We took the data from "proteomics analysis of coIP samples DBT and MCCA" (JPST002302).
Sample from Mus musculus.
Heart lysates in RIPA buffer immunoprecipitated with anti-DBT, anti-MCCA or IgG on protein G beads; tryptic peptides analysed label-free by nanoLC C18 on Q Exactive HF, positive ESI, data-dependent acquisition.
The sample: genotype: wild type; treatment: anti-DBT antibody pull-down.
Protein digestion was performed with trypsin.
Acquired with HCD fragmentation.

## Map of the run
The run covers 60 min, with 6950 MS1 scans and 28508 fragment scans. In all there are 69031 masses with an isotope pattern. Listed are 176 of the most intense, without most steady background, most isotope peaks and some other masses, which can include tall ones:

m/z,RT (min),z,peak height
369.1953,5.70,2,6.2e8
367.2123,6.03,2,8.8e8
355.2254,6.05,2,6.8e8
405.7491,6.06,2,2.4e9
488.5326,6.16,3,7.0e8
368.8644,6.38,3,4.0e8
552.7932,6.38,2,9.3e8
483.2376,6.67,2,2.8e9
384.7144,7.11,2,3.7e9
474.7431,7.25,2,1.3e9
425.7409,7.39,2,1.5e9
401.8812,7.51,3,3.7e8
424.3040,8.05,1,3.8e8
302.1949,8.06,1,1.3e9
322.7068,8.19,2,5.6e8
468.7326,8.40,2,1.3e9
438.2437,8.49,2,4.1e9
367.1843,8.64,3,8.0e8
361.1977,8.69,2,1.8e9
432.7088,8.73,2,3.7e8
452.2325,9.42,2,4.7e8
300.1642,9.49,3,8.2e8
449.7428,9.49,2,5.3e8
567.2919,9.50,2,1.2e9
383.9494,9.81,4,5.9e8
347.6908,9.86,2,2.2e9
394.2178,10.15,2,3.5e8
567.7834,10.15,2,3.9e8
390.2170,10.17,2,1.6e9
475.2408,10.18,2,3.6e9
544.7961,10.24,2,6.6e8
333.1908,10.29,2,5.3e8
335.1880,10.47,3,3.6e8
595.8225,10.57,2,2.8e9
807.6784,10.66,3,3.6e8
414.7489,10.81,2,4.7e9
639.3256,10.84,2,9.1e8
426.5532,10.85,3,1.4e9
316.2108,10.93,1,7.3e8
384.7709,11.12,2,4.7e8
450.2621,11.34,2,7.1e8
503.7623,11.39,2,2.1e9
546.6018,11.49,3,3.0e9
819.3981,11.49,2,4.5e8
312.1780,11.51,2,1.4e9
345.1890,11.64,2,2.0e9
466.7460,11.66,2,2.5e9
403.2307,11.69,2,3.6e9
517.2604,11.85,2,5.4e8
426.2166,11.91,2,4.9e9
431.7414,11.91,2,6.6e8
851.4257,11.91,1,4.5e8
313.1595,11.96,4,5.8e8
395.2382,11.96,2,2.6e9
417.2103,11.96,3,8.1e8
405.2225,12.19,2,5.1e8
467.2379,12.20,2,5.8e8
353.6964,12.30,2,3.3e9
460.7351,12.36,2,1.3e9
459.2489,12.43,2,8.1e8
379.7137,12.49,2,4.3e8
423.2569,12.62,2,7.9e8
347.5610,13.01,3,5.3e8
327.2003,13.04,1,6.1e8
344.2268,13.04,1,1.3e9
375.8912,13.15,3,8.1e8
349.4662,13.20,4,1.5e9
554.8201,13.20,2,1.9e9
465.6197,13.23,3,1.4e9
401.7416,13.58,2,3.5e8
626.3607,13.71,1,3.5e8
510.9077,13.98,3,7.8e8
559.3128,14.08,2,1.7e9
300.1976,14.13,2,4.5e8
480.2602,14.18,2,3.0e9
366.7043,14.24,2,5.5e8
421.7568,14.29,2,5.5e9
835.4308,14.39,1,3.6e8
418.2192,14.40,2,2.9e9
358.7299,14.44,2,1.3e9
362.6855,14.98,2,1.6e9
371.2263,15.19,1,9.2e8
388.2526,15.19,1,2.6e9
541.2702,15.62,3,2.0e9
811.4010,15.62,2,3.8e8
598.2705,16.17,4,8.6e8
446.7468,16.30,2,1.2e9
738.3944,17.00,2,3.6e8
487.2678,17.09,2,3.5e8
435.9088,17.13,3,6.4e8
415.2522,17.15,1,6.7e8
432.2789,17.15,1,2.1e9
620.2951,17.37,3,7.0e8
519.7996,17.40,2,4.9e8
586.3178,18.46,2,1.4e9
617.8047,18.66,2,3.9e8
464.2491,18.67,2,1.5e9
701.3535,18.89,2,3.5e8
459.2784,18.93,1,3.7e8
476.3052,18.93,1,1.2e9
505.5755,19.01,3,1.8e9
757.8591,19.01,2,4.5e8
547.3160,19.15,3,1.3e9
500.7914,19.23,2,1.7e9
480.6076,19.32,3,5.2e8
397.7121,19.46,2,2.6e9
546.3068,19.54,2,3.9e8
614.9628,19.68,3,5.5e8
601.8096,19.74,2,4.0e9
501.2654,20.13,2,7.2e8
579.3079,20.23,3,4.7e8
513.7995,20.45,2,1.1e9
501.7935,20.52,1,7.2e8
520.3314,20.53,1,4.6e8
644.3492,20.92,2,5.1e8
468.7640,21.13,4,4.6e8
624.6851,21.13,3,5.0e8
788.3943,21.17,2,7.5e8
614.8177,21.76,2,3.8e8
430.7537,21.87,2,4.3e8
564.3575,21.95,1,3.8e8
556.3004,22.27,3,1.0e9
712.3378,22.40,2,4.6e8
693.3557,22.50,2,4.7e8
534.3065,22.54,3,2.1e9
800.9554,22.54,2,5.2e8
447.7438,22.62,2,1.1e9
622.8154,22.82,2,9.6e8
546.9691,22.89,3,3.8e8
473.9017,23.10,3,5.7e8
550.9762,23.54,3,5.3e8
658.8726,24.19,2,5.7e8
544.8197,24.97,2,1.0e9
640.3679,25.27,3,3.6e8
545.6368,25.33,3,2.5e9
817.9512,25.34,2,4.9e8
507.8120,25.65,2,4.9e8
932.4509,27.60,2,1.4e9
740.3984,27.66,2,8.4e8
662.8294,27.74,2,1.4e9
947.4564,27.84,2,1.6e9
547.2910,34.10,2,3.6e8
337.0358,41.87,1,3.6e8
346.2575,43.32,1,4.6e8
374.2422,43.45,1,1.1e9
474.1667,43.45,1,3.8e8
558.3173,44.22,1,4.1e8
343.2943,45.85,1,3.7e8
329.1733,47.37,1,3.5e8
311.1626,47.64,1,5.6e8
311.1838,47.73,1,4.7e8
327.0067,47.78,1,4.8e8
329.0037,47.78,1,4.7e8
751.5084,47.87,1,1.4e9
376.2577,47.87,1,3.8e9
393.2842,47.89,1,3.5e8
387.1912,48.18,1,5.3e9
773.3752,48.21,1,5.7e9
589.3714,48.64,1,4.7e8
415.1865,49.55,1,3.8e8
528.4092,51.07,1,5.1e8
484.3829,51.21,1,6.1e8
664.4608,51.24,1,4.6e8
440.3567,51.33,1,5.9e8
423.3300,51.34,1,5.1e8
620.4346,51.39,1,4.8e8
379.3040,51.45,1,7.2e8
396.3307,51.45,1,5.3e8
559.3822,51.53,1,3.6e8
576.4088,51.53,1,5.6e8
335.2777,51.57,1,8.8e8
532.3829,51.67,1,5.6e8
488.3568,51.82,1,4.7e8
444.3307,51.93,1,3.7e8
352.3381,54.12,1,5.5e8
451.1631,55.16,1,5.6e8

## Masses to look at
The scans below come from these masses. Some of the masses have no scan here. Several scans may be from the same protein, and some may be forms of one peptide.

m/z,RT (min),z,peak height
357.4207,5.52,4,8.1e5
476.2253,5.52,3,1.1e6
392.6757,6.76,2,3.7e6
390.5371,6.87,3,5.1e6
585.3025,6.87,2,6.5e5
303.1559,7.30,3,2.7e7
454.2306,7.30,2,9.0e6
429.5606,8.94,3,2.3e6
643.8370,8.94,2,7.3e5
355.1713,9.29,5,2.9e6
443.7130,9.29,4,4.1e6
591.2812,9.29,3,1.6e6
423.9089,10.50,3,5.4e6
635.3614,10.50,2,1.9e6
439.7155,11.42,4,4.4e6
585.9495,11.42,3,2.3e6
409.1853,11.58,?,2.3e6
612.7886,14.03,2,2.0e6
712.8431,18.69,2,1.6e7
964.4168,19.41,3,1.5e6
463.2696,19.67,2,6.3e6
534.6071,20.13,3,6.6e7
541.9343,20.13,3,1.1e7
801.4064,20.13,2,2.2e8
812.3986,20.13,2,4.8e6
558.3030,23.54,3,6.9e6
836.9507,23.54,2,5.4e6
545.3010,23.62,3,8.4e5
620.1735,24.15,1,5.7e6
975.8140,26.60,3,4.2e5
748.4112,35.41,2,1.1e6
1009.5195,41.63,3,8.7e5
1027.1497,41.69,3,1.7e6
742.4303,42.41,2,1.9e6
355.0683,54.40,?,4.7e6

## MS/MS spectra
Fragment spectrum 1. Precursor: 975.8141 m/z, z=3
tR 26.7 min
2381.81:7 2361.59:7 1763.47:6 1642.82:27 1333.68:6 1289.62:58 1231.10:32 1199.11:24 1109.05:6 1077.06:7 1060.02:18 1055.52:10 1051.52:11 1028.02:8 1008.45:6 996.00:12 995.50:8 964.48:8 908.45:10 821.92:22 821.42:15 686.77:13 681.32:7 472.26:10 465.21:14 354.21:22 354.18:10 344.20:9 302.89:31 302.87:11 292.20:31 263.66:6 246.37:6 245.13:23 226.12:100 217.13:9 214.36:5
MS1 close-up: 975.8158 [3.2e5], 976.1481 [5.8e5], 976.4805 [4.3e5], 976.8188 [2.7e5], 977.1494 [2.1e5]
Possible peptides:
1. (-17.03)-QQPQPFVQSM(+15.99)LPQKPHFGAVEETFR, 90%
From: Hydroxysteroid dehydrogenase-like protein 2 (Hsdl2, Q2TPA8)
Peak identities:
m/z 344.20: internal PFV
m/z 354.18: internal QPQ
m/z 354.21: internal PQK
m/z 465.21: b_4
m/z 472.26: internal QPFV
m/z 681.32: y_5
m/z 821.92: y_14^2
m/z 908.45: y_8
m/z 995.50: y_17^2
m/z 996.00: y_17^2 M+1
m/z 1055.52: y_9
m/z 1077.06: y_19-64^2
m/z 1109.05: y_19^2
m/z 1199.11: y_21-64^2
m/z 1231.10: y_21^2
m/z 1289.62: y_11
m/z 1642.82: y_14

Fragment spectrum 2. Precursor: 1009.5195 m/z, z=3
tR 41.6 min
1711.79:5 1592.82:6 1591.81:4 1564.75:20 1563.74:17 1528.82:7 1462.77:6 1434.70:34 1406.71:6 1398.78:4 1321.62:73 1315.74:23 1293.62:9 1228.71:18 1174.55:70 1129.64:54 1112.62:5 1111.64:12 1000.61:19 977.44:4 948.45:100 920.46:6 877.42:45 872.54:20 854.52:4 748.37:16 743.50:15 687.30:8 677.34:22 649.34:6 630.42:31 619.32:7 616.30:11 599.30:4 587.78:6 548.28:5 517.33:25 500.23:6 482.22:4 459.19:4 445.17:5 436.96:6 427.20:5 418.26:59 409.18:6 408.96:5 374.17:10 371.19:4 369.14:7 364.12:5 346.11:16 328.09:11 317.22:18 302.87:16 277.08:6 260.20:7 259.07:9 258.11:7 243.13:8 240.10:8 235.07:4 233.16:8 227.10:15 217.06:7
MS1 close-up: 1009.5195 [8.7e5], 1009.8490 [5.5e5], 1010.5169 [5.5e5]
Possible peptides:
1. QFAPIHAEAPEFIEMSVEQEILVTGIK, 90%
From: ATP synthase F(1) complex catalytic subunit beta, mitochondrial (Atp5f1b, P56480)
Peak identities:
m/z 227.10: internal PE
m/z 240.10: internal EQ-18
m/z 243.13: internal IE
m/z 258.11: internal EQ
m/z 260.20: y_2
m/z 317.22: y_3
m/z 371.19: internal QEI
m/z 374.17: internal PEF
m/z 409.18: internal HAEA
m/z 418.26: y_4
m/z 427.20: b_4-17
m/z 500.23: internal EQEI
m/z 517.33: y_5
m/z 548.28: internal PIHAE
m/z 587.78: b_11-17^2
m/z 616.30: internal PEFIE
m/z 619.32: internal PIHAEA
m/z 630.42: y_6
m/z 677.34: b_6-17
m/z 743.50: y_7
m/z 748.37: b_7-17
m/z 854.52: y_8-18
m/z 872.54: y_8
m/z 877.42: b_8-17
m/z 948.45: b_9-17
m/z 1000.61: y_9
m/z 1111.64: y_10-18
m/z 1112.62: y_10-17
m/z 1129.64: y_10
m/z 1174.55: b_11-17
m/z 1228.71: y_11
m/z 1315.74: y_12
m/z 1321.62: b_12-17
m/z 1434.70: b_13-17
m/z 1563.74: b_14-17
m/z 1564.75: b_14-17 M+1

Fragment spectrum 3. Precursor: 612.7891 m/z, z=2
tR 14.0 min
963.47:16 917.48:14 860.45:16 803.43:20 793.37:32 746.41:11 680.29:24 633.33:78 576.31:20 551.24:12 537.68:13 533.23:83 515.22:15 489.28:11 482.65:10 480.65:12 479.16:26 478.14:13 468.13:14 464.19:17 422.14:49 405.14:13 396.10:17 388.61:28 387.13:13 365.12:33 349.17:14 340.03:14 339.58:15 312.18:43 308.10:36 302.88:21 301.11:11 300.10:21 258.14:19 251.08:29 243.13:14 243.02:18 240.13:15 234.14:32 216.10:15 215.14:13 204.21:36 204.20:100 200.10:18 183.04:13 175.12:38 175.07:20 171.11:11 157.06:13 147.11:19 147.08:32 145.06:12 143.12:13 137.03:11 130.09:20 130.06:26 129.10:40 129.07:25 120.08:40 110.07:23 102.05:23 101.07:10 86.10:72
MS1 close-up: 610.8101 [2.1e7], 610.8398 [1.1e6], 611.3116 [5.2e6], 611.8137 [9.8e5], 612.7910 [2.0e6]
Possible peptides:
1. SSSGLLEW(+15.99)DSK, 90%
From: Heterogeneous nuclear ribonucleoprotein L (Hnrnpl, Q8R081)
Peak identities:
m/z 86.10: imm L/I
m/z 102.05: imm E
m/z 129.10: y_1-18
m/z 130.09: y_1-17
m/z 147.08: a_2
m/z 147.11: y_1
m/z 157.06: b_2-18
m/z 175.07: b_2
m/z 234.14: y_2
m/z 240.13: internal SGL-18
m/z 258.14: internal SGL
m/z 301.11: b_4-18
m/z 349.17: y_3
m/z 387.13: internal W(+15.99)DS-18
m/z 405.14: internal W(+15.99)DS
m/z 533.23: y_4-18
m/z 551.24: y_4
m/z 680.29: y_5
m/z 793.37: y_6
m/z 963.47: y_8

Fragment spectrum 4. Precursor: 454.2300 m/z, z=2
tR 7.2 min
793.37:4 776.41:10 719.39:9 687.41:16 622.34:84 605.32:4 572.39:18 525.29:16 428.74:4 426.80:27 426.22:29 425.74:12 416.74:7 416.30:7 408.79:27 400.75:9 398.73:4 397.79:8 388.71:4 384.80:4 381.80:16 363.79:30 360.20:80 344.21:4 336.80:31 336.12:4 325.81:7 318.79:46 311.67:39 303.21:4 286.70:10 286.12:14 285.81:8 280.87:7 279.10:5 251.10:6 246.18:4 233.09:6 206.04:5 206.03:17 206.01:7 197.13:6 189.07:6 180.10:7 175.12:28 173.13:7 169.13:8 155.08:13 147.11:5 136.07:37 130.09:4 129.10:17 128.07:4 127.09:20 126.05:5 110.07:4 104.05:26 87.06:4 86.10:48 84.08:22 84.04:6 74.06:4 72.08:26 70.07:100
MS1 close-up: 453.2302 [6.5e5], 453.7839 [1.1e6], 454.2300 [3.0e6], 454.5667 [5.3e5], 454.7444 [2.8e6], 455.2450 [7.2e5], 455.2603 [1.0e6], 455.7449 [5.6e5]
Possible peptides:
1. MGPPVGGHR, 99%
From: Heterogeneous nuclear ribonucleoprotein L (Hnrnpl, Q8R081)
Peak identities:
m/z 70.07: imm P
m/z 72.08: imm V
m/z 104.05: imm M
m/z 110.07: imm H
m/z 127.09: internal GP-28
m/z 155.08: internal GP
m/z 169.13: internal PV-28
m/z 175.12: y_1
m/z 189.07: b_2
m/z 197.13: internal PV
m/z 286.12: b_3
m/z 311.67: y_6^2
m/z 360.20: y_7^2
m/z 388.71: y_8^2
m/z 426.22: y_4
m/z 525.29: y_5
m/z 605.32: y_6-17
m/z 622.34: y_6
m/z 719.39: y_7
m/z 776.41: y_8

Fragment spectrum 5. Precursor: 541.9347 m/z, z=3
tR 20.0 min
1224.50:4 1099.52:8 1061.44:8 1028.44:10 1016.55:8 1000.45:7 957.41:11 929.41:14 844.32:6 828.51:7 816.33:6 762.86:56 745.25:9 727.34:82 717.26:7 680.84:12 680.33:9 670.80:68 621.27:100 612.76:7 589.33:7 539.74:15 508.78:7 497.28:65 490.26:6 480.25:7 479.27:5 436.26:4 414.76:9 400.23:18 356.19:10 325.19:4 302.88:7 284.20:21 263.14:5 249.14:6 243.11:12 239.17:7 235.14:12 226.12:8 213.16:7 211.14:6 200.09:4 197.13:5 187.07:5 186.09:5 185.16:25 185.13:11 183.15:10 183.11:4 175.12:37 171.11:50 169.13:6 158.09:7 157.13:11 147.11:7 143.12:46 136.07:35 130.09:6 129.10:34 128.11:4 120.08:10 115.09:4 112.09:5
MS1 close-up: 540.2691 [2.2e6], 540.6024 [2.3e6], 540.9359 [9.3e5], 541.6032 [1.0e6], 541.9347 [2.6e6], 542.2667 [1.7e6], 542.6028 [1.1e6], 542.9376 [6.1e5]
Possible peptides:
1. VALVYGQMNEPPGAR + a sodium ion in place of a proton (+21.982 Da) (site open), 90%
From: ATP synthase F(1) complex catalytic subunit beta, mitochondrial (Atp5f1b, P56480)
Peak identities:
m/z 112.09: imm R-17
m/z 136.07: imm Y
m/z 143.12: a_2
m/z 157.13: internal AL-28
m/z 158.09: y_1-17
m/z 171.11: b_2
m/z 175.12: y_1
m/z 185.13: internal AL
m/z 185.16: internal LV-28
m/z 186.09: internal GQ
m/z 213.16: internal LV
m/z 226.12: internal PGA
m/z 235.14: internal VY-28
m/z 249.14: y_5^2
m/z 263.14: internal VY
m/z 284.20: b_3
m/z 400.23: y_4
m/z 480.25: y_5-17
m/z 497.28: y_5
m/z 539.74: y_10^2
m/z 612.76: y_11-17^2
m/z 621.27: y_11^2
m/z 670.80: y_12^2
m/z 727.34: y_13^2
m/z 762.86: y_14^2
m/z 1061.44: y_10-17
m/z 1224.50: y_11-17

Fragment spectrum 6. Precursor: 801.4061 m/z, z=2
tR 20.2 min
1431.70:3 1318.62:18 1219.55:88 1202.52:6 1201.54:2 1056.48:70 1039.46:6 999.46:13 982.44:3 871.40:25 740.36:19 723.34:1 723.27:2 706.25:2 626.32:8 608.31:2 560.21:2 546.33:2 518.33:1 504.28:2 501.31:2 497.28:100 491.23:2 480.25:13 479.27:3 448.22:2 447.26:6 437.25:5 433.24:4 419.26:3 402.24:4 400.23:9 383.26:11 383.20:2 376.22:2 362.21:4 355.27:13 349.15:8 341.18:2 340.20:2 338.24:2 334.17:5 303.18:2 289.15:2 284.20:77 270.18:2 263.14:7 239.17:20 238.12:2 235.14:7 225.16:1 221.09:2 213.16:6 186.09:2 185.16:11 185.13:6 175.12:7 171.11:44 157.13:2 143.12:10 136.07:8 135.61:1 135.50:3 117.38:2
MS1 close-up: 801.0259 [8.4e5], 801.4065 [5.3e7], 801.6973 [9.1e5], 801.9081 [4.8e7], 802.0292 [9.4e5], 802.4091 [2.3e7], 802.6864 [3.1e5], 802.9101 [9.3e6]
Compared with scan 5, the neutral mass is about 21.98 Da lighter. The peaks in common include scan 5's b_2, b_3, y_1, y_4 and y_5.
Possible peptides:
1. VALVYGQMNEPPGAR, 99%
From: ATP synthase F(1) complex catalytic subunit beta, mitochondrial (Atp5f1b, P56480)
Peak identities:
m/z 136.07: imm Y
m/z 143.12: a_2
m/z 157.13: internal AL-28
m/z 171.11: b_2
m/z 175.12: y_1
m/z 185.13: internal AL
m/z 185.16: internal LV-28
m/z 186.09: internal GQ
m/z 213.16: internal LV
m/z 221.09: internal YG
m/z 235.14: internal VY-28
m/z 263.14: internal VY
m/z 284.20: b_3
m/z 303.18: y_3
m/z 349.15: internal YGQ
m/z 355.27: a_4
m/z 376.22: internal LVY
m/z 383.20: y_4-17
m/z 383.26: b_4
m/z 400.23: y_4
m/z 433.24: internal LVYG
m/z 447.26: internal ALVY
m/z 448.22: internal VYGQ
m/z 480.25: y_5-17
m/z 491.23: y_9-18^2
m/z 497.28: y_5
m/z 518.33: a_5
m/z 546.33: b_5
m/z 608.31: y_6-18
m/z 626.32: y_6
m/z 723.34: y_7-17
m/z 740.36: y_7
m/z 871.40: y_8
m/z 982.44: y_9-17
m/z 999.46: y_9
m/z 1039.46: y_10-17
m/z 1056.48: y_10
m/z 1201.54: y_11-18
m/z 1202.52: y_11-17
m/z 1219.55: y_11
m/z 1318.62: y_12
m/z 1431.70: y_13

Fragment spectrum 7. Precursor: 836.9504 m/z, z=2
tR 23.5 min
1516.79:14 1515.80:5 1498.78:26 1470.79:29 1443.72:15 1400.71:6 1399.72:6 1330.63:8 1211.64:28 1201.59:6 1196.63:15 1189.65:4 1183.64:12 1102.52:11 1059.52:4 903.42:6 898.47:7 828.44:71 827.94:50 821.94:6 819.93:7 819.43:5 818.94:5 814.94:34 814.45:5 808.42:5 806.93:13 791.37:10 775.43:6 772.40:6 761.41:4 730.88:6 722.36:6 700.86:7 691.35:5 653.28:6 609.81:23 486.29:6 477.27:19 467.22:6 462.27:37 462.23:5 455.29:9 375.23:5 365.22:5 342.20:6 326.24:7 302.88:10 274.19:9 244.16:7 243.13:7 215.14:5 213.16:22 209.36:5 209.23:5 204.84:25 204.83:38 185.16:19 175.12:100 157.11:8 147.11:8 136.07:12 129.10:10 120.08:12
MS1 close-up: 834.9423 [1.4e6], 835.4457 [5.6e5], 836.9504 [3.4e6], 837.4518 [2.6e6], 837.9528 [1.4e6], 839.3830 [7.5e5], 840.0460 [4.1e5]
Possible peptides:
1. LVLEVAQHLGESTVR + a sodium ion in place of a proton (+21.982 Da) (site open), 90%
From: ATP synthase F(1) complex catalytic subunit beta, mitochondrial (Atp5f1b, P56480)
Peak identities:
m/z 157.11: y_1-18
m/z 175.12: y_1
m/z 185.16: a_2
m/z 213.16: b_2
m/z 274.19: y_2
m/z 326.24: b_3
m/z 375.23: y_3
m/z 462.27: y_4
m/z 477.27: b_4
m/z 691.35: b_13-18^2
m/z 722.36: y_13-17^2
m/z 730.88: y_13^2
m/z 761.41: y_7
m/z 775.43: b_7
m/z 827.94: prec-18^2
m/z 828.44: prec-17^2
m/z 898.47: y_8
m/z 1183.64: a_11
m/z 1196.63: y_11
m/z 1211.64: b_11
m/z 1330.63: y_12-17
m/z 1399.72: b_13
m/z 1443.72: y_13-17
m/z 1470.79: a_14
m/z 1498.78: b_14

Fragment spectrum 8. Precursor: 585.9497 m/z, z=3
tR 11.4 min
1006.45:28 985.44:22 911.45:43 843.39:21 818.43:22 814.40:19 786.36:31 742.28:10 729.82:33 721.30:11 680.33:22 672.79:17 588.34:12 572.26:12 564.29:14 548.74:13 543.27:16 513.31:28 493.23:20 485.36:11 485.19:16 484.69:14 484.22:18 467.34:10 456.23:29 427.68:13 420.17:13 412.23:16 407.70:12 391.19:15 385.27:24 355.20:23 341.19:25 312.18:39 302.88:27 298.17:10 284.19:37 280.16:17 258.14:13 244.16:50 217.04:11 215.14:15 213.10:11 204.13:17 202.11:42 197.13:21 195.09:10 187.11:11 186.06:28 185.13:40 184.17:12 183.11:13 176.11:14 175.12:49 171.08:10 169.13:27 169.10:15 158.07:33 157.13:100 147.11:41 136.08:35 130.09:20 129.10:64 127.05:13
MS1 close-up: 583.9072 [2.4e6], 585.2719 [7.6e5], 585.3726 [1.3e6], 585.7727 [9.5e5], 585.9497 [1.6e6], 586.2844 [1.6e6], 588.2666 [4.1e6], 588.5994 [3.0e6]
Possible peptides:
1. ALLNNSHYYHMAHGK, 99%
From: Dihydrolipoyl dehydrogenase, mitochondrial (Dld, O08749)
Peak identities:
m/z 129.10: y_1-18
m/z 130.09: y_1-17
m/z 136.08: imm Y
m/z 147.11: y_1
m/z 157.13: a_2
m/z 185.13: b_2
m/z 187.11: y_2-17
m/z 204.13: y_2
m/z 341.19: y_3
m/z 412.23: y_4
m/z 543.27: y_5
m/z 572.26: y_9^2
m/z 672.79: y_11^2
m/z 680.33: y_6
m/z 721.30: y_12-17^2
m/z 729.82: y_12^2
m/z 786.36: y_13^2
m/z 843.39: y_7
m/z 1006.45: y_8

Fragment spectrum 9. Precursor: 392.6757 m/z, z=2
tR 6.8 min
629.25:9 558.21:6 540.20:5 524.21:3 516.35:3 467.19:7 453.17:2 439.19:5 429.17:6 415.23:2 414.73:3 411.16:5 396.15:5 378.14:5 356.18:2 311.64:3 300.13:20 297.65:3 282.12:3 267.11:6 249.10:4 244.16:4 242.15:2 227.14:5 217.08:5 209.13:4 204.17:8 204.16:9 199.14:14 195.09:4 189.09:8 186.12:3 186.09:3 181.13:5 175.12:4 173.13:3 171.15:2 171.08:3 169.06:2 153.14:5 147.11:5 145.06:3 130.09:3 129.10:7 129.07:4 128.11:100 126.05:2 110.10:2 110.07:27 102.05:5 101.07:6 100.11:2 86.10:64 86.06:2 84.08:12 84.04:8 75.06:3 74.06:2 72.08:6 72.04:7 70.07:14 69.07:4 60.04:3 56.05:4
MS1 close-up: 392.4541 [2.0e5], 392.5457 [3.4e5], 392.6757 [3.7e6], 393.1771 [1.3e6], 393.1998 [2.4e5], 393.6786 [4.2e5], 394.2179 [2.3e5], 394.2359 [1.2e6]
Possible peptides:
1. (+42.01)-LAEEHGS, 90%
From: ATP synthase F(1) complex catalytic subunit beta, mitochondrial (Atp5f1b, P56480)
Peak identities:
m/z 60.04: imm S
m/z 84.04: imm E-18
m/z 86.10: imm L/I
m/z 102.05: imm E
m/z 110.07: imm H
m/z 128.11: a_1
m/z 145.06: y_2-18
m/z 195.09: internal HG
m/z 199.14: a_2
m/z 209.13: b_2-18
m/z 227.14: b_2
m/z 249.10: internal EH-18
m/z 267.11: internal EH
m/z 282.12: y_3-18
m/z 300.13: y_3
m/z 311.64: b_5^2
m/z 356.18: b_3
m/z 378.14: internal EEH-18
m/z 396.15: internal EEH
m/z 411.16: y_4-18
m/z 429.17: y_4
m/z 453.17: internal EEHG
m/z 467.19: internal AEEH
m/z 540.20: y_5-18
m/z 558.21: y_5
m/z 629.25: y_6

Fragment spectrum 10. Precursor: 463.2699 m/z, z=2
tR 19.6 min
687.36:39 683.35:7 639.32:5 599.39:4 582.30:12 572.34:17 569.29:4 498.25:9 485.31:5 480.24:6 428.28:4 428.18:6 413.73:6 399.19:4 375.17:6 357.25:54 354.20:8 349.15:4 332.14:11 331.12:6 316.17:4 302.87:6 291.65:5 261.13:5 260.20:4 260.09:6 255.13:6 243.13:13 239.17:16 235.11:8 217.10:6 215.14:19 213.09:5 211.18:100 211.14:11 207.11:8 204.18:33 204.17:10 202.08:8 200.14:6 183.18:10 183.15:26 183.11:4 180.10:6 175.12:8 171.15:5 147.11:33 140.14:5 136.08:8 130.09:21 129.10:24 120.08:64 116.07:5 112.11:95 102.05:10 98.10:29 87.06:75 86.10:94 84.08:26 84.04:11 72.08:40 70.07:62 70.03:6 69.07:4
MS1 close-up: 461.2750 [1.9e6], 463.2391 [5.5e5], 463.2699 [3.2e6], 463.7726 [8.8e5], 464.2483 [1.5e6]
Possible peptides:
1. (+26.02)-VLDSGAPIK, 80%
From: ATP synthase F(1) complex catalytic subunit beta, mitochondrial (Atp5f1b, P56480), if the peptide is right
Peak identities:
m/z 70.07: imm P
m/z 72.08: imm V
m/z 84.08: imm K-17
m/z 86.10: imm L/I
m/z 98.10: a_1
m/z 129.10: y_1-18
m/z 130.09: y_1-17
m/z 147.11: y_1
m/z 183.15: internal PI-28
m/z 211.14: internal PI
m/z 211.18: a_2
m/z 239.17: b_2
m/z 260.09: internal DSG
m/z 260.20: y_2
m/z 331.12: internal DSGA
m/z 354.20: b_3
m/z 357.25: y_3
m/z 428.28: y_4
m/z 480.24: b_5-18
m/z 485.31: y_5
m/z 498.25: b_5
m/z 569.29: b_6
m/z 572.34: y_6
m/z 687.36: y_7

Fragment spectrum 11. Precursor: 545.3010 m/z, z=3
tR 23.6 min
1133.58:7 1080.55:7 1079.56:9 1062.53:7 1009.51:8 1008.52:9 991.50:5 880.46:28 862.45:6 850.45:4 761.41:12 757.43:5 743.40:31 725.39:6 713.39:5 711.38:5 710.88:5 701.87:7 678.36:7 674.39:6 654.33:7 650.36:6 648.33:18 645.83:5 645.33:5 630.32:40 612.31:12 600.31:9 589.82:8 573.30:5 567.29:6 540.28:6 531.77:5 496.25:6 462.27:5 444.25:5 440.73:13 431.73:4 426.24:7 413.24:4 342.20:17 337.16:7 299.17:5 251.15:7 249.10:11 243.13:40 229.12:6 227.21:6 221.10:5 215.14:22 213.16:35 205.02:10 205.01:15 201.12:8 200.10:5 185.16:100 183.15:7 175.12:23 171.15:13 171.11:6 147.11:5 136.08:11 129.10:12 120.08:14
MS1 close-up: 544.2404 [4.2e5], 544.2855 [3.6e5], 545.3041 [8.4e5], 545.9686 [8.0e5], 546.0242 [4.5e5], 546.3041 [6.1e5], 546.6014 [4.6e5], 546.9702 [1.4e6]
Compared with scan 7, the neutral mass is about 39.01 Da lighter. Shared peaks include scan 7's b_2, y_1, y_4 and y_7. Shifted by that mass, divided by the ion's charge: scan 7's y_13^2 to 711.38.
Possible peptides:
1. LVLEVAQ(-17.03)HLGESTVR, 70%
From: ATP synthase F(1) complex catalytic subunit beta, mitochondrial (Atp5f1b, P56480), if the peptide is right
Peak identities:
m/z 171.11: internal VA
m/z 175.12: y_1
m/z 185.16: a_2
m/z 201.12: internal TV
m/z 213.16: b_2
m/z 215.14: internal LE-28
m/z 221.10: internal Q(-17.03)H-28
m/z 229.12: internal EV
m/z 243.13: internal LE
m/z 249.10: internal Q(-17.03)H
m/z 251.15: internal HL
m/z 342.20: internal VLE
m/z 413.24: internal LEVA
m/z 440.73: y_8-18^2
m/z 444.25: y_4-18
m/z 462.27: y_4
m/z 496.25: y_9-18^2
m/z 531.77: y_10-18^2
m/z 573.30: y_5-18
m/z 630.32: y_6-18
m/z 645.83: y_12-18^2
m/z 648.33: y_6
m/z 711.38: y_13^2
m/z 743.40: y_7-18
m/z 761.41: y_7
m/z 880.46: y_8-18
m/z 991.50: y_9-18
m/z 1009.51: y_9
m/z 1062.53: y_10-18
m/z 1080.55: y_10

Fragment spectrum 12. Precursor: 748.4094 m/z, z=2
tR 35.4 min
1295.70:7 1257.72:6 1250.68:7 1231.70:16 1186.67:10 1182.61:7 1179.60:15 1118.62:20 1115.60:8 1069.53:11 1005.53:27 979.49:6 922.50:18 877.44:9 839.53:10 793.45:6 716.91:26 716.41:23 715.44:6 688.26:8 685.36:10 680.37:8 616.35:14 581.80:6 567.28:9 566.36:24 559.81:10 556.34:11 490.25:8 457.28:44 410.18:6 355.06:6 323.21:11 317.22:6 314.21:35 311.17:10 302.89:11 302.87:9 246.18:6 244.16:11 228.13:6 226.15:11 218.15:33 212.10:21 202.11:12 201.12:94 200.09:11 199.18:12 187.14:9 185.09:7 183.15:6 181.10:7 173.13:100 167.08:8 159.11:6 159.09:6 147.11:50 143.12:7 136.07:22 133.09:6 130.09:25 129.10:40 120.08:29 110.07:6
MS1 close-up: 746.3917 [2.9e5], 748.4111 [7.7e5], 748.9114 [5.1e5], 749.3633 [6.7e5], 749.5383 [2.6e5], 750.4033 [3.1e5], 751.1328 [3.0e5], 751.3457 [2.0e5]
Possible peptides: unassigned

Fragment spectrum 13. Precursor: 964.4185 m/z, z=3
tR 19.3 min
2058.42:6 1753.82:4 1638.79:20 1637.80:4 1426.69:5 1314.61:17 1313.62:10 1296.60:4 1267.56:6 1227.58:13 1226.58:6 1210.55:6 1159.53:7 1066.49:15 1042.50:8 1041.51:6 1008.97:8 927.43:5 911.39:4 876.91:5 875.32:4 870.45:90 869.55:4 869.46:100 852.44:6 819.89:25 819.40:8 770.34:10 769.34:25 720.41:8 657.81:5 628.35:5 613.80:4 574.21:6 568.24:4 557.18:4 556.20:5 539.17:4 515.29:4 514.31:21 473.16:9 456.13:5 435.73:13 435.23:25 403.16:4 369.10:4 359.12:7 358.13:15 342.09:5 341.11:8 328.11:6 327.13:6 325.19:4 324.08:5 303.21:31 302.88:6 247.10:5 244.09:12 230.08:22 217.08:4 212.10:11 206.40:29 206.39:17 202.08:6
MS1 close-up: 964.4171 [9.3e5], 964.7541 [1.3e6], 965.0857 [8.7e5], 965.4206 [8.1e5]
Possible peptides:
1. NDQDTWDYTNPN(+0.98)LSGQGDPGSNPNKR, 40%
2. NDQDTWDYTNPNLSGQ(+0.98)GDPGSNPNKR, 40%
3. NDQDTWDYTN(+0.98)PNLSGQGDPGSNPNKR, 15%
From: Heterogeneous nuclear ribonucleoprotein L (Hnrnpl, Q8R081)
Peak identities (first sequence):
m/z 202.08: a_2
m/z 212.10: internal NP
m/z 217.08: internal DT
m/z 230.08: b_2
m/z 244.09: internal DQ
m/z 303.21: y_2
m/z 327.13: internal NPN(+0.98)
m/z 341.11: b_3-17
m/z 358.13: b_3
m/z 359.12: internal DQD
m/z 403.16: internal DTW
m/z 435.23: y_8^2
m/z 456.13: b_4-17
m/z 473.16: b_4
m/z 514.31: y_4
m/z 556.20: b_5-18
m/z 557.18: b_5-17
m/z 574.21: b_5
m/z 613.80: y_12^2
m/z 628.35: y_5
m/z 819.89: y_16^2
m/z 852.44: y_8-17
m/z 869.46: y_8
m/z 875.32: b_7
m/z 876.91: y_17^2
m/z 927.43: y_18^2
m/z 1008.97: y_19^2
m/z 1041.51: y_10
m/z 1042.50: y_10 M+1
m/z 1066.49: y_20^2
m/z 1159.53: y_21^2
m/z 1226.58: y_12
m/z 1267.56: y_23^2
m/z 1296.60: y_13-17
m/z 1313.62: y_13
m/z 1426.69: y_14
m/z 1638.79: y_16

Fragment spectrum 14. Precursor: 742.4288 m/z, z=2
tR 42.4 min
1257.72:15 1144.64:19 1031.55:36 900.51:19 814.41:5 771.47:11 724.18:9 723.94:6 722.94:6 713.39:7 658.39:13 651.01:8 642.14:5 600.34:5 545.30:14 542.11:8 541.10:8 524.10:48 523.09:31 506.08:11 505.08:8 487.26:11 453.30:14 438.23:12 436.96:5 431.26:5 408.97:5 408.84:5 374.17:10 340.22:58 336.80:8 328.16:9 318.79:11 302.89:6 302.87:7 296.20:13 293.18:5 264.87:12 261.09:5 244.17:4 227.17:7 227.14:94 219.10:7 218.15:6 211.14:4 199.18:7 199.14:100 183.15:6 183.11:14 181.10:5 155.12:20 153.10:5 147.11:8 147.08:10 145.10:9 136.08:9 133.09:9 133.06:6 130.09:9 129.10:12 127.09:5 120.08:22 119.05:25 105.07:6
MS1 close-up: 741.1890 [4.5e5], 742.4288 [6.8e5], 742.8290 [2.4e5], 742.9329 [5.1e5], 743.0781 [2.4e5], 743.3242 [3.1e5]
Possible peptides:
1. (+26.02)-TVLIMELINNVAK, 85%
From: ATP synthase F(1) complex catalytic subunit beta, mitochondrial (Atp5f1b, P56480)
Peak identities:
m/z 129.10: y_1-18
m/z 130.09: y_1-17
m/z 147.11: y_1
m/z 199.14: a_2
m/z 199.18: internal LI-28
m/z 218.15: y_2
m/z 227.14: b_2
m/z 227.17: internal LI
m/z 261.09: internal ME
m/z 328.16: internal NNV
m/z 340.22: b_3
m/z 374.17: internal IME
m/z 431.26: y_4
m/z 453.30: b_4
m/z 487.26: internal LIME
m/z 545.30: y_5
m/z 658.39: y_6
m/z 713.39: b_6
m/z 771.47: y_7
m/z 900.51: y_8
m/z 1031.55: y_9
m/z 1144.64: y_10
m/z 1257.72: y_11

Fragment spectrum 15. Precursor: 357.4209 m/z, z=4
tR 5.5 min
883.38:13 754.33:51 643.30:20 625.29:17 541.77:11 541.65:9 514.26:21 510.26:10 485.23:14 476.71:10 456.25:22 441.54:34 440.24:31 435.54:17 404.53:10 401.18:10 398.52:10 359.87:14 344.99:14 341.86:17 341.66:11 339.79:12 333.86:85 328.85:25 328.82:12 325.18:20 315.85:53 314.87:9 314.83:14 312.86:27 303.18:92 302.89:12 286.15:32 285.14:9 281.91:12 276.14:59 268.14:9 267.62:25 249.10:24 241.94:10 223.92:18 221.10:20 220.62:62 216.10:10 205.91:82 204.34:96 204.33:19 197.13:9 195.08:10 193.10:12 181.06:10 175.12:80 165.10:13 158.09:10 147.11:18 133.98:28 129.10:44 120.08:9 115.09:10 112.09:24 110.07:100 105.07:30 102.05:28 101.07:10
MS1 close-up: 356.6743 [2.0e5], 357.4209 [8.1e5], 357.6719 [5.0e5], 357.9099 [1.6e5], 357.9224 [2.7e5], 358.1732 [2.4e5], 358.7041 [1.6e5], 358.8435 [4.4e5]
Possible peptides:
1. SQELREDEHQR, 99%
From: AFG1-like ATPase (Afg1l, Q3V384)
Peak identities:
m/z 101.07: imm Q
m/z 102.05: imm E
m/z 110.07: imm H
m/z 112.09: imm R-17
m/z 158.09: y_1-17
m/z 175.12: y_1
m/z 216.10: b_2
m/z 220.62: y_3^2
m/z 276.14: y_4-18^2
m/z 285.14: y_4^2
m/z 286.15: y_2-17
m/z 303.18: y_2
m/z 401.18: internal RED
m/z 404.53: y_9^3
m/z 440.24: y_3
m/z 476.71: y_7-17^2
m/z 485.23: y_7^2
m/z 514.26: internal LRED
m/z 541.77: y_8^2

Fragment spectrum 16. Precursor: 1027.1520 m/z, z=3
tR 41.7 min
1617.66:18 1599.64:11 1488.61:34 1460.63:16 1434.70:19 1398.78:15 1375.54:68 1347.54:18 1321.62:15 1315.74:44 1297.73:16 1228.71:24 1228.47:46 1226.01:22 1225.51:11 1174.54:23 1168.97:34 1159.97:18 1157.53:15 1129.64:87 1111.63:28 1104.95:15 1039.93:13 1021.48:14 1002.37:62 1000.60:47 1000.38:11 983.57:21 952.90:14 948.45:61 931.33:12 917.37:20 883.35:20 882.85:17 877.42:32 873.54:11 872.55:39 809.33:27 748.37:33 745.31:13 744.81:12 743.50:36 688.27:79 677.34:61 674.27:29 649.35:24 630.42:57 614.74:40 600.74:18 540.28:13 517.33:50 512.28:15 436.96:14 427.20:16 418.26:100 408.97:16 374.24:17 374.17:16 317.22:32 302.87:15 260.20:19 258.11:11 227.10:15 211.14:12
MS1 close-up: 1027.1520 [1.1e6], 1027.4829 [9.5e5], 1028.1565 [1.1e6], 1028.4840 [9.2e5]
Possible peptides:
1. QFAPIHAEAPEFIEMSVEQEILVTGIK, carrying an iron(III) ion in place of three protons (+52.911 Da) at an undetermined site, 40%
From: ATP synthase F(1) complex catalytic subunit beta, mitochondrial (Atp5f1b, P56480), if the peptide is right
Peak identities:
m/z 211.14: internal PI
m/z 227.10: internal PE
m/z 258.11: internal EQ
m/z 260.20: y_2
m/z 317.22: y_3
m/z 374.17: internal PEF
m/z 418.26: y_4
m/z 427.20: b_4-17
m/z 517.33: y_5
m/z 540.28: b_5-17
m/z 630.42: y_6
m/z 677.34: b_6-17
m/z 743.50: y_7
m/z 748.37: b_7-17
m/z 872.55: y_8
m/z 882.85: b_15^2
m/z 883.35: b_15^2 M+1
m/z 917.37: b_16-18^2
m/z 983.57: y_9-17
m/z 1000.38: b_9-18
m/z 1000.60: y_9
m/z 1021.48: prec-17^3
m/z 1111.63: y_10-18
m/z 1129.64: y_10
m/z 1159.97: b_20-18^2
m/z 1168.97: b_20^2
m/z 1225.51: b_21^2
m/z 1226.01: b_21^2 M+1
m/z 1228.71: y_11
m/z 1297.73: y_12-18
m/z 1315.74: y_12

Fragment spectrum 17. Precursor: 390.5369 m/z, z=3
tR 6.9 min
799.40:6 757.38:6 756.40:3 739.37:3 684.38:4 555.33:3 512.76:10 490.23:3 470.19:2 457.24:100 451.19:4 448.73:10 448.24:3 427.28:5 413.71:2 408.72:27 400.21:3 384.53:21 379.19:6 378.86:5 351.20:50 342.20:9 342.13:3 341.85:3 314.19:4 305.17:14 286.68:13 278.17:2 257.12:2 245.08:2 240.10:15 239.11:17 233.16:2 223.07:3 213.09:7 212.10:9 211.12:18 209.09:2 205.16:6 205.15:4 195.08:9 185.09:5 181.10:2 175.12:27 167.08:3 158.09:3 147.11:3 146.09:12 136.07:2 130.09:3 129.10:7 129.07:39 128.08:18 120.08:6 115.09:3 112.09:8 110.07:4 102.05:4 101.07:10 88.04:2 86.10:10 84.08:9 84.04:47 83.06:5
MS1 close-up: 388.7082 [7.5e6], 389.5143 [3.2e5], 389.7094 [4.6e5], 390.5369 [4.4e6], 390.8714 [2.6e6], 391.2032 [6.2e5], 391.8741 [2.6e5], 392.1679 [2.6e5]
Possible peptides:
1. QQPDEQLRR, 99%
From: Heterogeneous nuclear ribonucleoprotein L (Hnrnpl, Q8R081)
Peak identities:
m/z 84.04: imm E-18
m/z 86.10: imm L/I
m/z 88.04: imm D
m/z 101.07: a_1
m/z 102.05: imm E
m/z 112.09: imm R-17
m/z 158.09: y_1-17
m/z 175.12: y_1
m/z 185.09: internal PD-28
m/z 213.09: internal PD
m/z 239.11: b_2-18
m/z 240.10: b_2-17
m/z 245.08: internal DE
m/z 257.12: b_2
m/z 278.17: y_4-17^2
m/z 286.68: y_4^2
m/z 305.17: y_7^3
m/z 314.19: y_2-17
m/z 342.13: internal PDE
m/z 342.20: y_5-18^2
m/z 351.20: y_5^2
m/z 384.53: prec-18^3
m/z 400.21: y_6-17^2
m/z 408.72: y_6^2
m/z 427.28: y_3-17
m/z 448.24: y_7-18^2
m/z 448.73: y_7-17^2
m/z 451.19: b_4-18
m/z 457.24: y_7^2
m/z 470.19: internal QPDE
m/z 512.76: y_8-17^2
m/z 555.33: y_4-17
m/z 684.38: y_5-17
m/z 739.37: internal PDEQLR
m/z 799.40: y_6-17

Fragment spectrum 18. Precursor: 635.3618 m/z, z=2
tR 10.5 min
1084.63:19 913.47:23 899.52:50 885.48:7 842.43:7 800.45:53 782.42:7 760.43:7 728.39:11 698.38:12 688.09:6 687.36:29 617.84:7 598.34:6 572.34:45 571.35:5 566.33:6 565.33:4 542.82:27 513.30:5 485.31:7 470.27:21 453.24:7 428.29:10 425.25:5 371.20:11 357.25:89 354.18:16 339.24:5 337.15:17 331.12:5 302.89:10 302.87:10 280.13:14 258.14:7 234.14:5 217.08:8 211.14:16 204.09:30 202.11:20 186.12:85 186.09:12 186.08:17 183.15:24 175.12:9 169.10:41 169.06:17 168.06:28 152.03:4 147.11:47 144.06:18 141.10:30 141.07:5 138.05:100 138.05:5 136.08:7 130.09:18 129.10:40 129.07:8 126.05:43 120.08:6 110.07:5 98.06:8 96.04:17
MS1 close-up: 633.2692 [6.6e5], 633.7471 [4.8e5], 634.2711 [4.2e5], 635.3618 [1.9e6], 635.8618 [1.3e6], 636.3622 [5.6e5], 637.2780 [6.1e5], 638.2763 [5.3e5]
Possible peptides:
1. GQK(+57.02)VLDSGAPIK, 90%
From: ATP synthase F(1) complex catalytic subunit beta, mitochondrial (Atp5f1b, P56480)
Peak identities:
m/z 129.07: internal GA
m/z 129.10: y_1-18
m/z 130.09: y_1-17
m/z 141.10: internal AP-28
m/z 147.11: y_1
m/z 169.06: b_2-17
m/z 169.10: internal AP
m/z 183.15: internal PI-28
m/z 186.09: b_2
m/z 211.14: internal PI
m/z 331.12: internal DSGA
m/z 339.24: y_3-18
m/z 354.18: b_3-17
m/z 357.25: y_3
m/z 371.20: b_3
m/z 428.29: y_4
m/z 453.24: b_4-17
m/z 470.27: b_4
m/z 485.31: y_5
m/z 513.30: internal K(+57.02)VLD
m/z 542.82: y_10^2
m/z 566.33: b_5-17
m/z 572.34: y_6
m/z 598.34: y_11-17^2
m/z 687.36: y_7
m/z 698.38: b_6
m/z 800.45: y_8
m/z 842.43: b_8
m/z 885.48: a_9
m/z 899.52: y_9
m/z 913.47: b_9
m/z 1084.63: y_10

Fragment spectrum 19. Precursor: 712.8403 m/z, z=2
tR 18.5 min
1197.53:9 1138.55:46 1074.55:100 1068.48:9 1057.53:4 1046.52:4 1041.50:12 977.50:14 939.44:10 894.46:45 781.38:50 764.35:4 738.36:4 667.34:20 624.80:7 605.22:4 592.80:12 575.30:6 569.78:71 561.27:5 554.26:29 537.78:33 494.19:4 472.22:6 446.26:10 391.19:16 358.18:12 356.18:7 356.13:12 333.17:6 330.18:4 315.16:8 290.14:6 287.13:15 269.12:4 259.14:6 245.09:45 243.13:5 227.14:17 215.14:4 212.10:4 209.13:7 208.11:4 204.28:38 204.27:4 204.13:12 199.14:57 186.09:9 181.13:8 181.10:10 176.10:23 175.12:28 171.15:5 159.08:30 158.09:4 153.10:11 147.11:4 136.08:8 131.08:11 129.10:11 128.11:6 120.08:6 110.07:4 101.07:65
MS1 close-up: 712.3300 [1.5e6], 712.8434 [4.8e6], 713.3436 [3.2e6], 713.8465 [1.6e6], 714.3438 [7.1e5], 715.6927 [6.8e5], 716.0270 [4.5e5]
Possible peptides:
1. TGQPM(+15.99)INLYTDR, 99%
From: RNA-binding protein FUS (Fus, P56959)
Peak identities:
m/z 101.07: imm Q
m/z 131.08: a_2
m/z 136.08: imm Y
m/z 158.09: y_1-17
m/z 159.08: b_2
m/z 175.12: y_1
m/z 259.14: a_3
m/z 269.12: b_3-18
m/z 287.13: b_3
m/z 290.14: y_2
m/z 358.18: internal PM(+15.99)I
m/z 391.19: y_3
m/z 472.22: internal PM(+15.99)IN
m/z 537.78: y_9-64^2
m/z 554.26: y_4
m/z 561.27: y_9-17^2
m/z 569.78: y_9^2
m/z 624.80: y_10-18^2
m/z 667.34: y_5
m/z 764.35: y_6-17
m/z 781.38: y_6
m/z 894.46: y_7
m/z 977.50: y_8-64
m/z 1041.50: y_8
m/z 1074.55: y_9-64
m/z 1138.55: y_9

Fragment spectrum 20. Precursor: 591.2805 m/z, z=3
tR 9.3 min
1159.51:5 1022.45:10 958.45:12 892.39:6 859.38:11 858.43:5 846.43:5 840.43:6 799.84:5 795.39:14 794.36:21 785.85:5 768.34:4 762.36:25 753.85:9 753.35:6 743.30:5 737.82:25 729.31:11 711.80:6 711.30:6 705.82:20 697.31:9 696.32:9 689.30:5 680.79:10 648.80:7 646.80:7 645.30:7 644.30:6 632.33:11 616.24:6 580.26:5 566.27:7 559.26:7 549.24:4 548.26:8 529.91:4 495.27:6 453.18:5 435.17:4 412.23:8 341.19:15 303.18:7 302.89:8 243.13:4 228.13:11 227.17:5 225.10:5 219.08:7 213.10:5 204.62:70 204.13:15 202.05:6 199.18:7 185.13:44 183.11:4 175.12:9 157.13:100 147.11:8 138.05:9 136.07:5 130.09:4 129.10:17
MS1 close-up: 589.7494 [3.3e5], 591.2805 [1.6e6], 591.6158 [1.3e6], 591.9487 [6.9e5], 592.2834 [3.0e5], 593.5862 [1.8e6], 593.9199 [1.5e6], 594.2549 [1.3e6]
Relative to scan 8, the neutral mass is about 15.99 Da heavier. Shared peaks include that scan's b_2, y_1, y_2, y_3 and y_4. Moved by the same mass, divided by the ion's charge: scan 8's y_5 to 559.26, y_6 to 696.32, y_7 to 859.38, y_8 to 1022.45, y_9^2 to 580.26.
Possible peptides:
1. ALLNNSHYYHM(+15.99)AHGK, 99%
From: Dihydrolipoyl dehydrogenase, mitochondrial (Dld, O08749)
Peak identities:
m/z 129.10: y_1-18
m/z 130.09: y_1-17
m/z 136.07: imm Y
m/z 147.11: y_1
m/z 157.13: a_2
m/z 185.13: b_2
m/z 199.18: internal LL-28
m/z 204.13: y_2
m/z 219.08: internal M(+15.99)A
m/z 225.10: internal SH
m/z 227.17: internal LL
m/z 228.13: internal LN
m/z 341.19: y_3
m/z 412.23: y_4
m/z 453.18: internal NNSH
m/z 495.27: y_5-64
m/z 529.91: y_13^3
m/z 548.26: y_9-64^2
m/z 559.26: y_5
m/z 580.26: y_9^2
m/z 632.33: y_6-64
m/z 648.80: y_11-64^2
m/z 680.79: y_11^2
m/z 696.32: y_6
m/z 705.82: y_12-64^2
m/z 729.31: y_12-17^2
m/z 737.82: y_12^2
m/z 762.36: y_13-64^2
m/z 785.85: y_13-17^2
m/z 794.36: y_13^2
m/z 795.39: y_7-64
m/z 859.38: y_7
m/z 958.45: y_8-64
m/z 1022.45: y_8
m/z 1159.51: y_9

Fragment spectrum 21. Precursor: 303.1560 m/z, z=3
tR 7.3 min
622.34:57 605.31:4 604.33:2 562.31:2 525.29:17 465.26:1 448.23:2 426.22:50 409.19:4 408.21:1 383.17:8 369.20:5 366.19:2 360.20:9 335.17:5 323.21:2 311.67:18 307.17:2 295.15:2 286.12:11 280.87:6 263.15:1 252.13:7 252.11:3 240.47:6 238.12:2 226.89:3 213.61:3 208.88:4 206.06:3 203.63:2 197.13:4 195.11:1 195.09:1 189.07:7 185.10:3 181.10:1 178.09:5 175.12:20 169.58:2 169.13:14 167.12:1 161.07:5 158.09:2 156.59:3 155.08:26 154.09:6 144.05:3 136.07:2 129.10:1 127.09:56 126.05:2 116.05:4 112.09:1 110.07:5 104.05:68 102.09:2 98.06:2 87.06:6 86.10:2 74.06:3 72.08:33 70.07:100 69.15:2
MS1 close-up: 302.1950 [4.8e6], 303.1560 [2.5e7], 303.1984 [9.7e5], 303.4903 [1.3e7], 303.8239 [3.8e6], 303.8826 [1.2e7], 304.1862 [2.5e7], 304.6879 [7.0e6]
The same neutral mass as scan 4, in a different charge state and at about the same time. Recurring here: that scan's b_2, b_3, y_1, y_4, y_5, y_6, y_6^2 and y_7^2.
Possible peptides:
1. MGPPVGGHR, 99%
From: Heterogeneous nuclear ribonucleoprotein L (Hnrnpl, Q8R081)
Peak identities:
m/z 70.07: imm P
m/z 72.08: imm V
m/z 104.05: imm M
m/z 110.07: imm H
m/z 112.09: imm R-17
m/z 127.09: internal GP-28
m/z 155.08: internal GP
m/z 156.59: y_2^2
m/z 158.09: y_1-17
m/z 161.07: a_2
m/z 167.12: internal PP-28
m/z 169.13: internal PV-28
m/z 175.12: y_1
m/z 185.10: y_3^2
m/z 189.07: b_2
m/z 195.09: internal GH
m/z 195.11: internal PP
m/z 197.13: internal PV
m/z 213.61: y_4^2
m/z 240.47: y_7^3
m/z 252.11: internal GGH
m/z 252.13: internal GPP
m/z 263.15: y_5^2
m/z 286.12: b_3
m/z 295.15: y_2-17
m/z 311.67: y_6^2
m/z 360.20: y_7^2
m/z 369.20: y_3
m/z 383.17: b_4
m/z 408.21: y_4-18
m/z 409.19: y_4-17
m/z 426.22: y_4
m/z 448.23: internal PVGGH
m/z 525.29: y_5
m/z 605.31: y_6-17
m/z 622.34: y_6

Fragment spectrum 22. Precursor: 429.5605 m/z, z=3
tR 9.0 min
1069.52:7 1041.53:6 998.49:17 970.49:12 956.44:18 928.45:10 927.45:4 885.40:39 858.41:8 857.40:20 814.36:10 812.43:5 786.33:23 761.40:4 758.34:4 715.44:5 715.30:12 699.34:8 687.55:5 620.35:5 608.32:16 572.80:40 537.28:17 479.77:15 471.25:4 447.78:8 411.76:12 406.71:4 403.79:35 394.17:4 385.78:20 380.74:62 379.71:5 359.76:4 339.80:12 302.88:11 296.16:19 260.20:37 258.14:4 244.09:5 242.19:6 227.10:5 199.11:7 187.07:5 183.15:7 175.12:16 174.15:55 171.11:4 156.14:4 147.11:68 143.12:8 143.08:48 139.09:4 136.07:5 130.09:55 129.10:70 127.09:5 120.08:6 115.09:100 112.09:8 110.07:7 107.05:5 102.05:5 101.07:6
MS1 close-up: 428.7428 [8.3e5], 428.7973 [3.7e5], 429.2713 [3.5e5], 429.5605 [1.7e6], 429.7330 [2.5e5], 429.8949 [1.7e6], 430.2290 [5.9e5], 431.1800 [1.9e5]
Possible peptides:
1. AAADQDREAVLK, 99%
From: Atypical kinase COQ8A, mitochondrial (Coq8a, Q60936)
Peak identities:
m/z 101.07: imm Q
m/z 102.05: imm E
m/z 112.09: imm R-17
m/z 115.09: a_2
m/z 129.10: y_1-18
m/z 130.09: y_1-17
m/z 143.08: b_2
m/z 147.11: y_1
m/z 242.19: y_2-18
m/z 260.20: y_2
m/z 471.25: y_8-17^2
m/z 479.77: y_8^2
m/z 537.28: y_9^2
m/z 572.80: y_10^2
m/z 608.32: y_11^2
m/z 715.44: y_6

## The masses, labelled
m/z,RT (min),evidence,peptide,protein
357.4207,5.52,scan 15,SQELREDEHQR,Afg1l
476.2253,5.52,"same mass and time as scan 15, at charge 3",SQELREDEHQR,Afg1l
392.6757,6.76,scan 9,(+42.01)-LAEEHGS,Atp5f1b
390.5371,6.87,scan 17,QQPDEQLRR,Hnrnpl
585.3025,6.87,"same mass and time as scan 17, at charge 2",QQPDEQLRR,Hnrnpl
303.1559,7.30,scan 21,MGPPVGGHR,Hnrnpl
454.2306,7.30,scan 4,MGPPVGGHR,Hnrnpl
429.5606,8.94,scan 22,AAADQDREAVLK,Coq8a
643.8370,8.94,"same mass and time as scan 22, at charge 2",AAADQDREAVLK,Coq8a
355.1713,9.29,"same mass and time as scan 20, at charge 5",ALLNNSHYYHM(+15.99)AHGK,Dld
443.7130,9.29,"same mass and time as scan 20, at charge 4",ALLNNSHYYHM(+15.99)AHGK,Dld
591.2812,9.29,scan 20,ALLNNSHYYHM(+15.99)AHGK,Dld
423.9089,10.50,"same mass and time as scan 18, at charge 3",GQK(+57.02)VLDSGAPIK,Atp5f1b
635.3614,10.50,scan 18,GQK(+57.02)VLDSGAPIK,Atp5f1b
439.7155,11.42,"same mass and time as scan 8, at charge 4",ALLNNSHYYHMAHGK,Dld
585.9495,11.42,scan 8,ALLNNSHYYHMAHGK,Dld
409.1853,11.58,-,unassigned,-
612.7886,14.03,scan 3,SSSGLLEW(+15.99)DSK,Hnrnpl
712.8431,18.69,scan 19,TGQPM(+15.99)INLYTDR,Fus
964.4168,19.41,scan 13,NDQDTWDYTNPN(+0.98)LSGQGDPGSNPNKR (site uncertain),Hnrnpl
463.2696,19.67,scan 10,(+26.02)-VLDSGAPIK (uncertain),"Atp5f1b, if the peptide is right"
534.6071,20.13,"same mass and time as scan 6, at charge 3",VALVYGQMNEPPGAR,Atp5f1b
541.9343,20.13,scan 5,VALVYGQMNEPPGAR with a sodium ion in place of a proton (+21.982 Da); the site is not settled,Atp5f1b
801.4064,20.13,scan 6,VALVYGQMNEPPGAR,Atp5f1b
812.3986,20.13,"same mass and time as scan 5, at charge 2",VALVYGQMNEPPGAR + a sodium ion in place of a proton (+21.982 Da) (site open),Atp5f1b
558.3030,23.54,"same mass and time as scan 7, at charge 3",LVLEVAQHLGESTVR with a sodium ion in place of a proton (+21.982 Da) (unlocalised),Atp5f1b
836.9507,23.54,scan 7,"LVLEVAQHLGESTVR, carrying a sodium ion in place of a proton (+21.982 Da) at an undetermined site",Atp5f1b
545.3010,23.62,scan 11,LVLEVAQ(-17.03)HLGESTVR (uncertain),"Atp5f1b, if the peptide is right"
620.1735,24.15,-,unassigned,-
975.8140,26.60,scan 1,(-17.03)-QQPQPFVQSM(+15.99)LPQKPHFGAVEETFR,Hsdl2
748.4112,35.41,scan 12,unassigned,-
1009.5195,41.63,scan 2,QFAPIHAEAPEFIEMSVEQEILVTGIK,Atp5f1b
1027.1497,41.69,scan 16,"QFAPIHAEAPEFIEMSVEQEILVTGIK and an iron(III) ion in place of three protons (+52.911 Da), position not fixed by the fragments (only a guess)","Atp5f1b, if the peptide is right"
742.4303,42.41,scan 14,(+26.02)-TVLIMELINNVAK,Atp5f1b
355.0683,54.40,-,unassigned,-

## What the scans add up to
- Scans 2, 5, 6, 7, 9, 14 and 18: 6 peptides of ATP synthase F(1) complex catalytic subunit beta, mitochondrial (Atp5f1b, P56480). These scans cover residues 95-109, 122-133, 162-188, 213-225, 265-279 and 523-529 of its 529 residues. Scans 10, 11 and 16 may belong here too.
- Scans 3, 4, 13, 17 and 21: 4 peptides of Heterogeneous nuclear ribonucleoprotein L (Hnrnpl, Q8R081). These scans cover residues 20-28, 275-300, 342-350 and 539-549 of its 586 residues.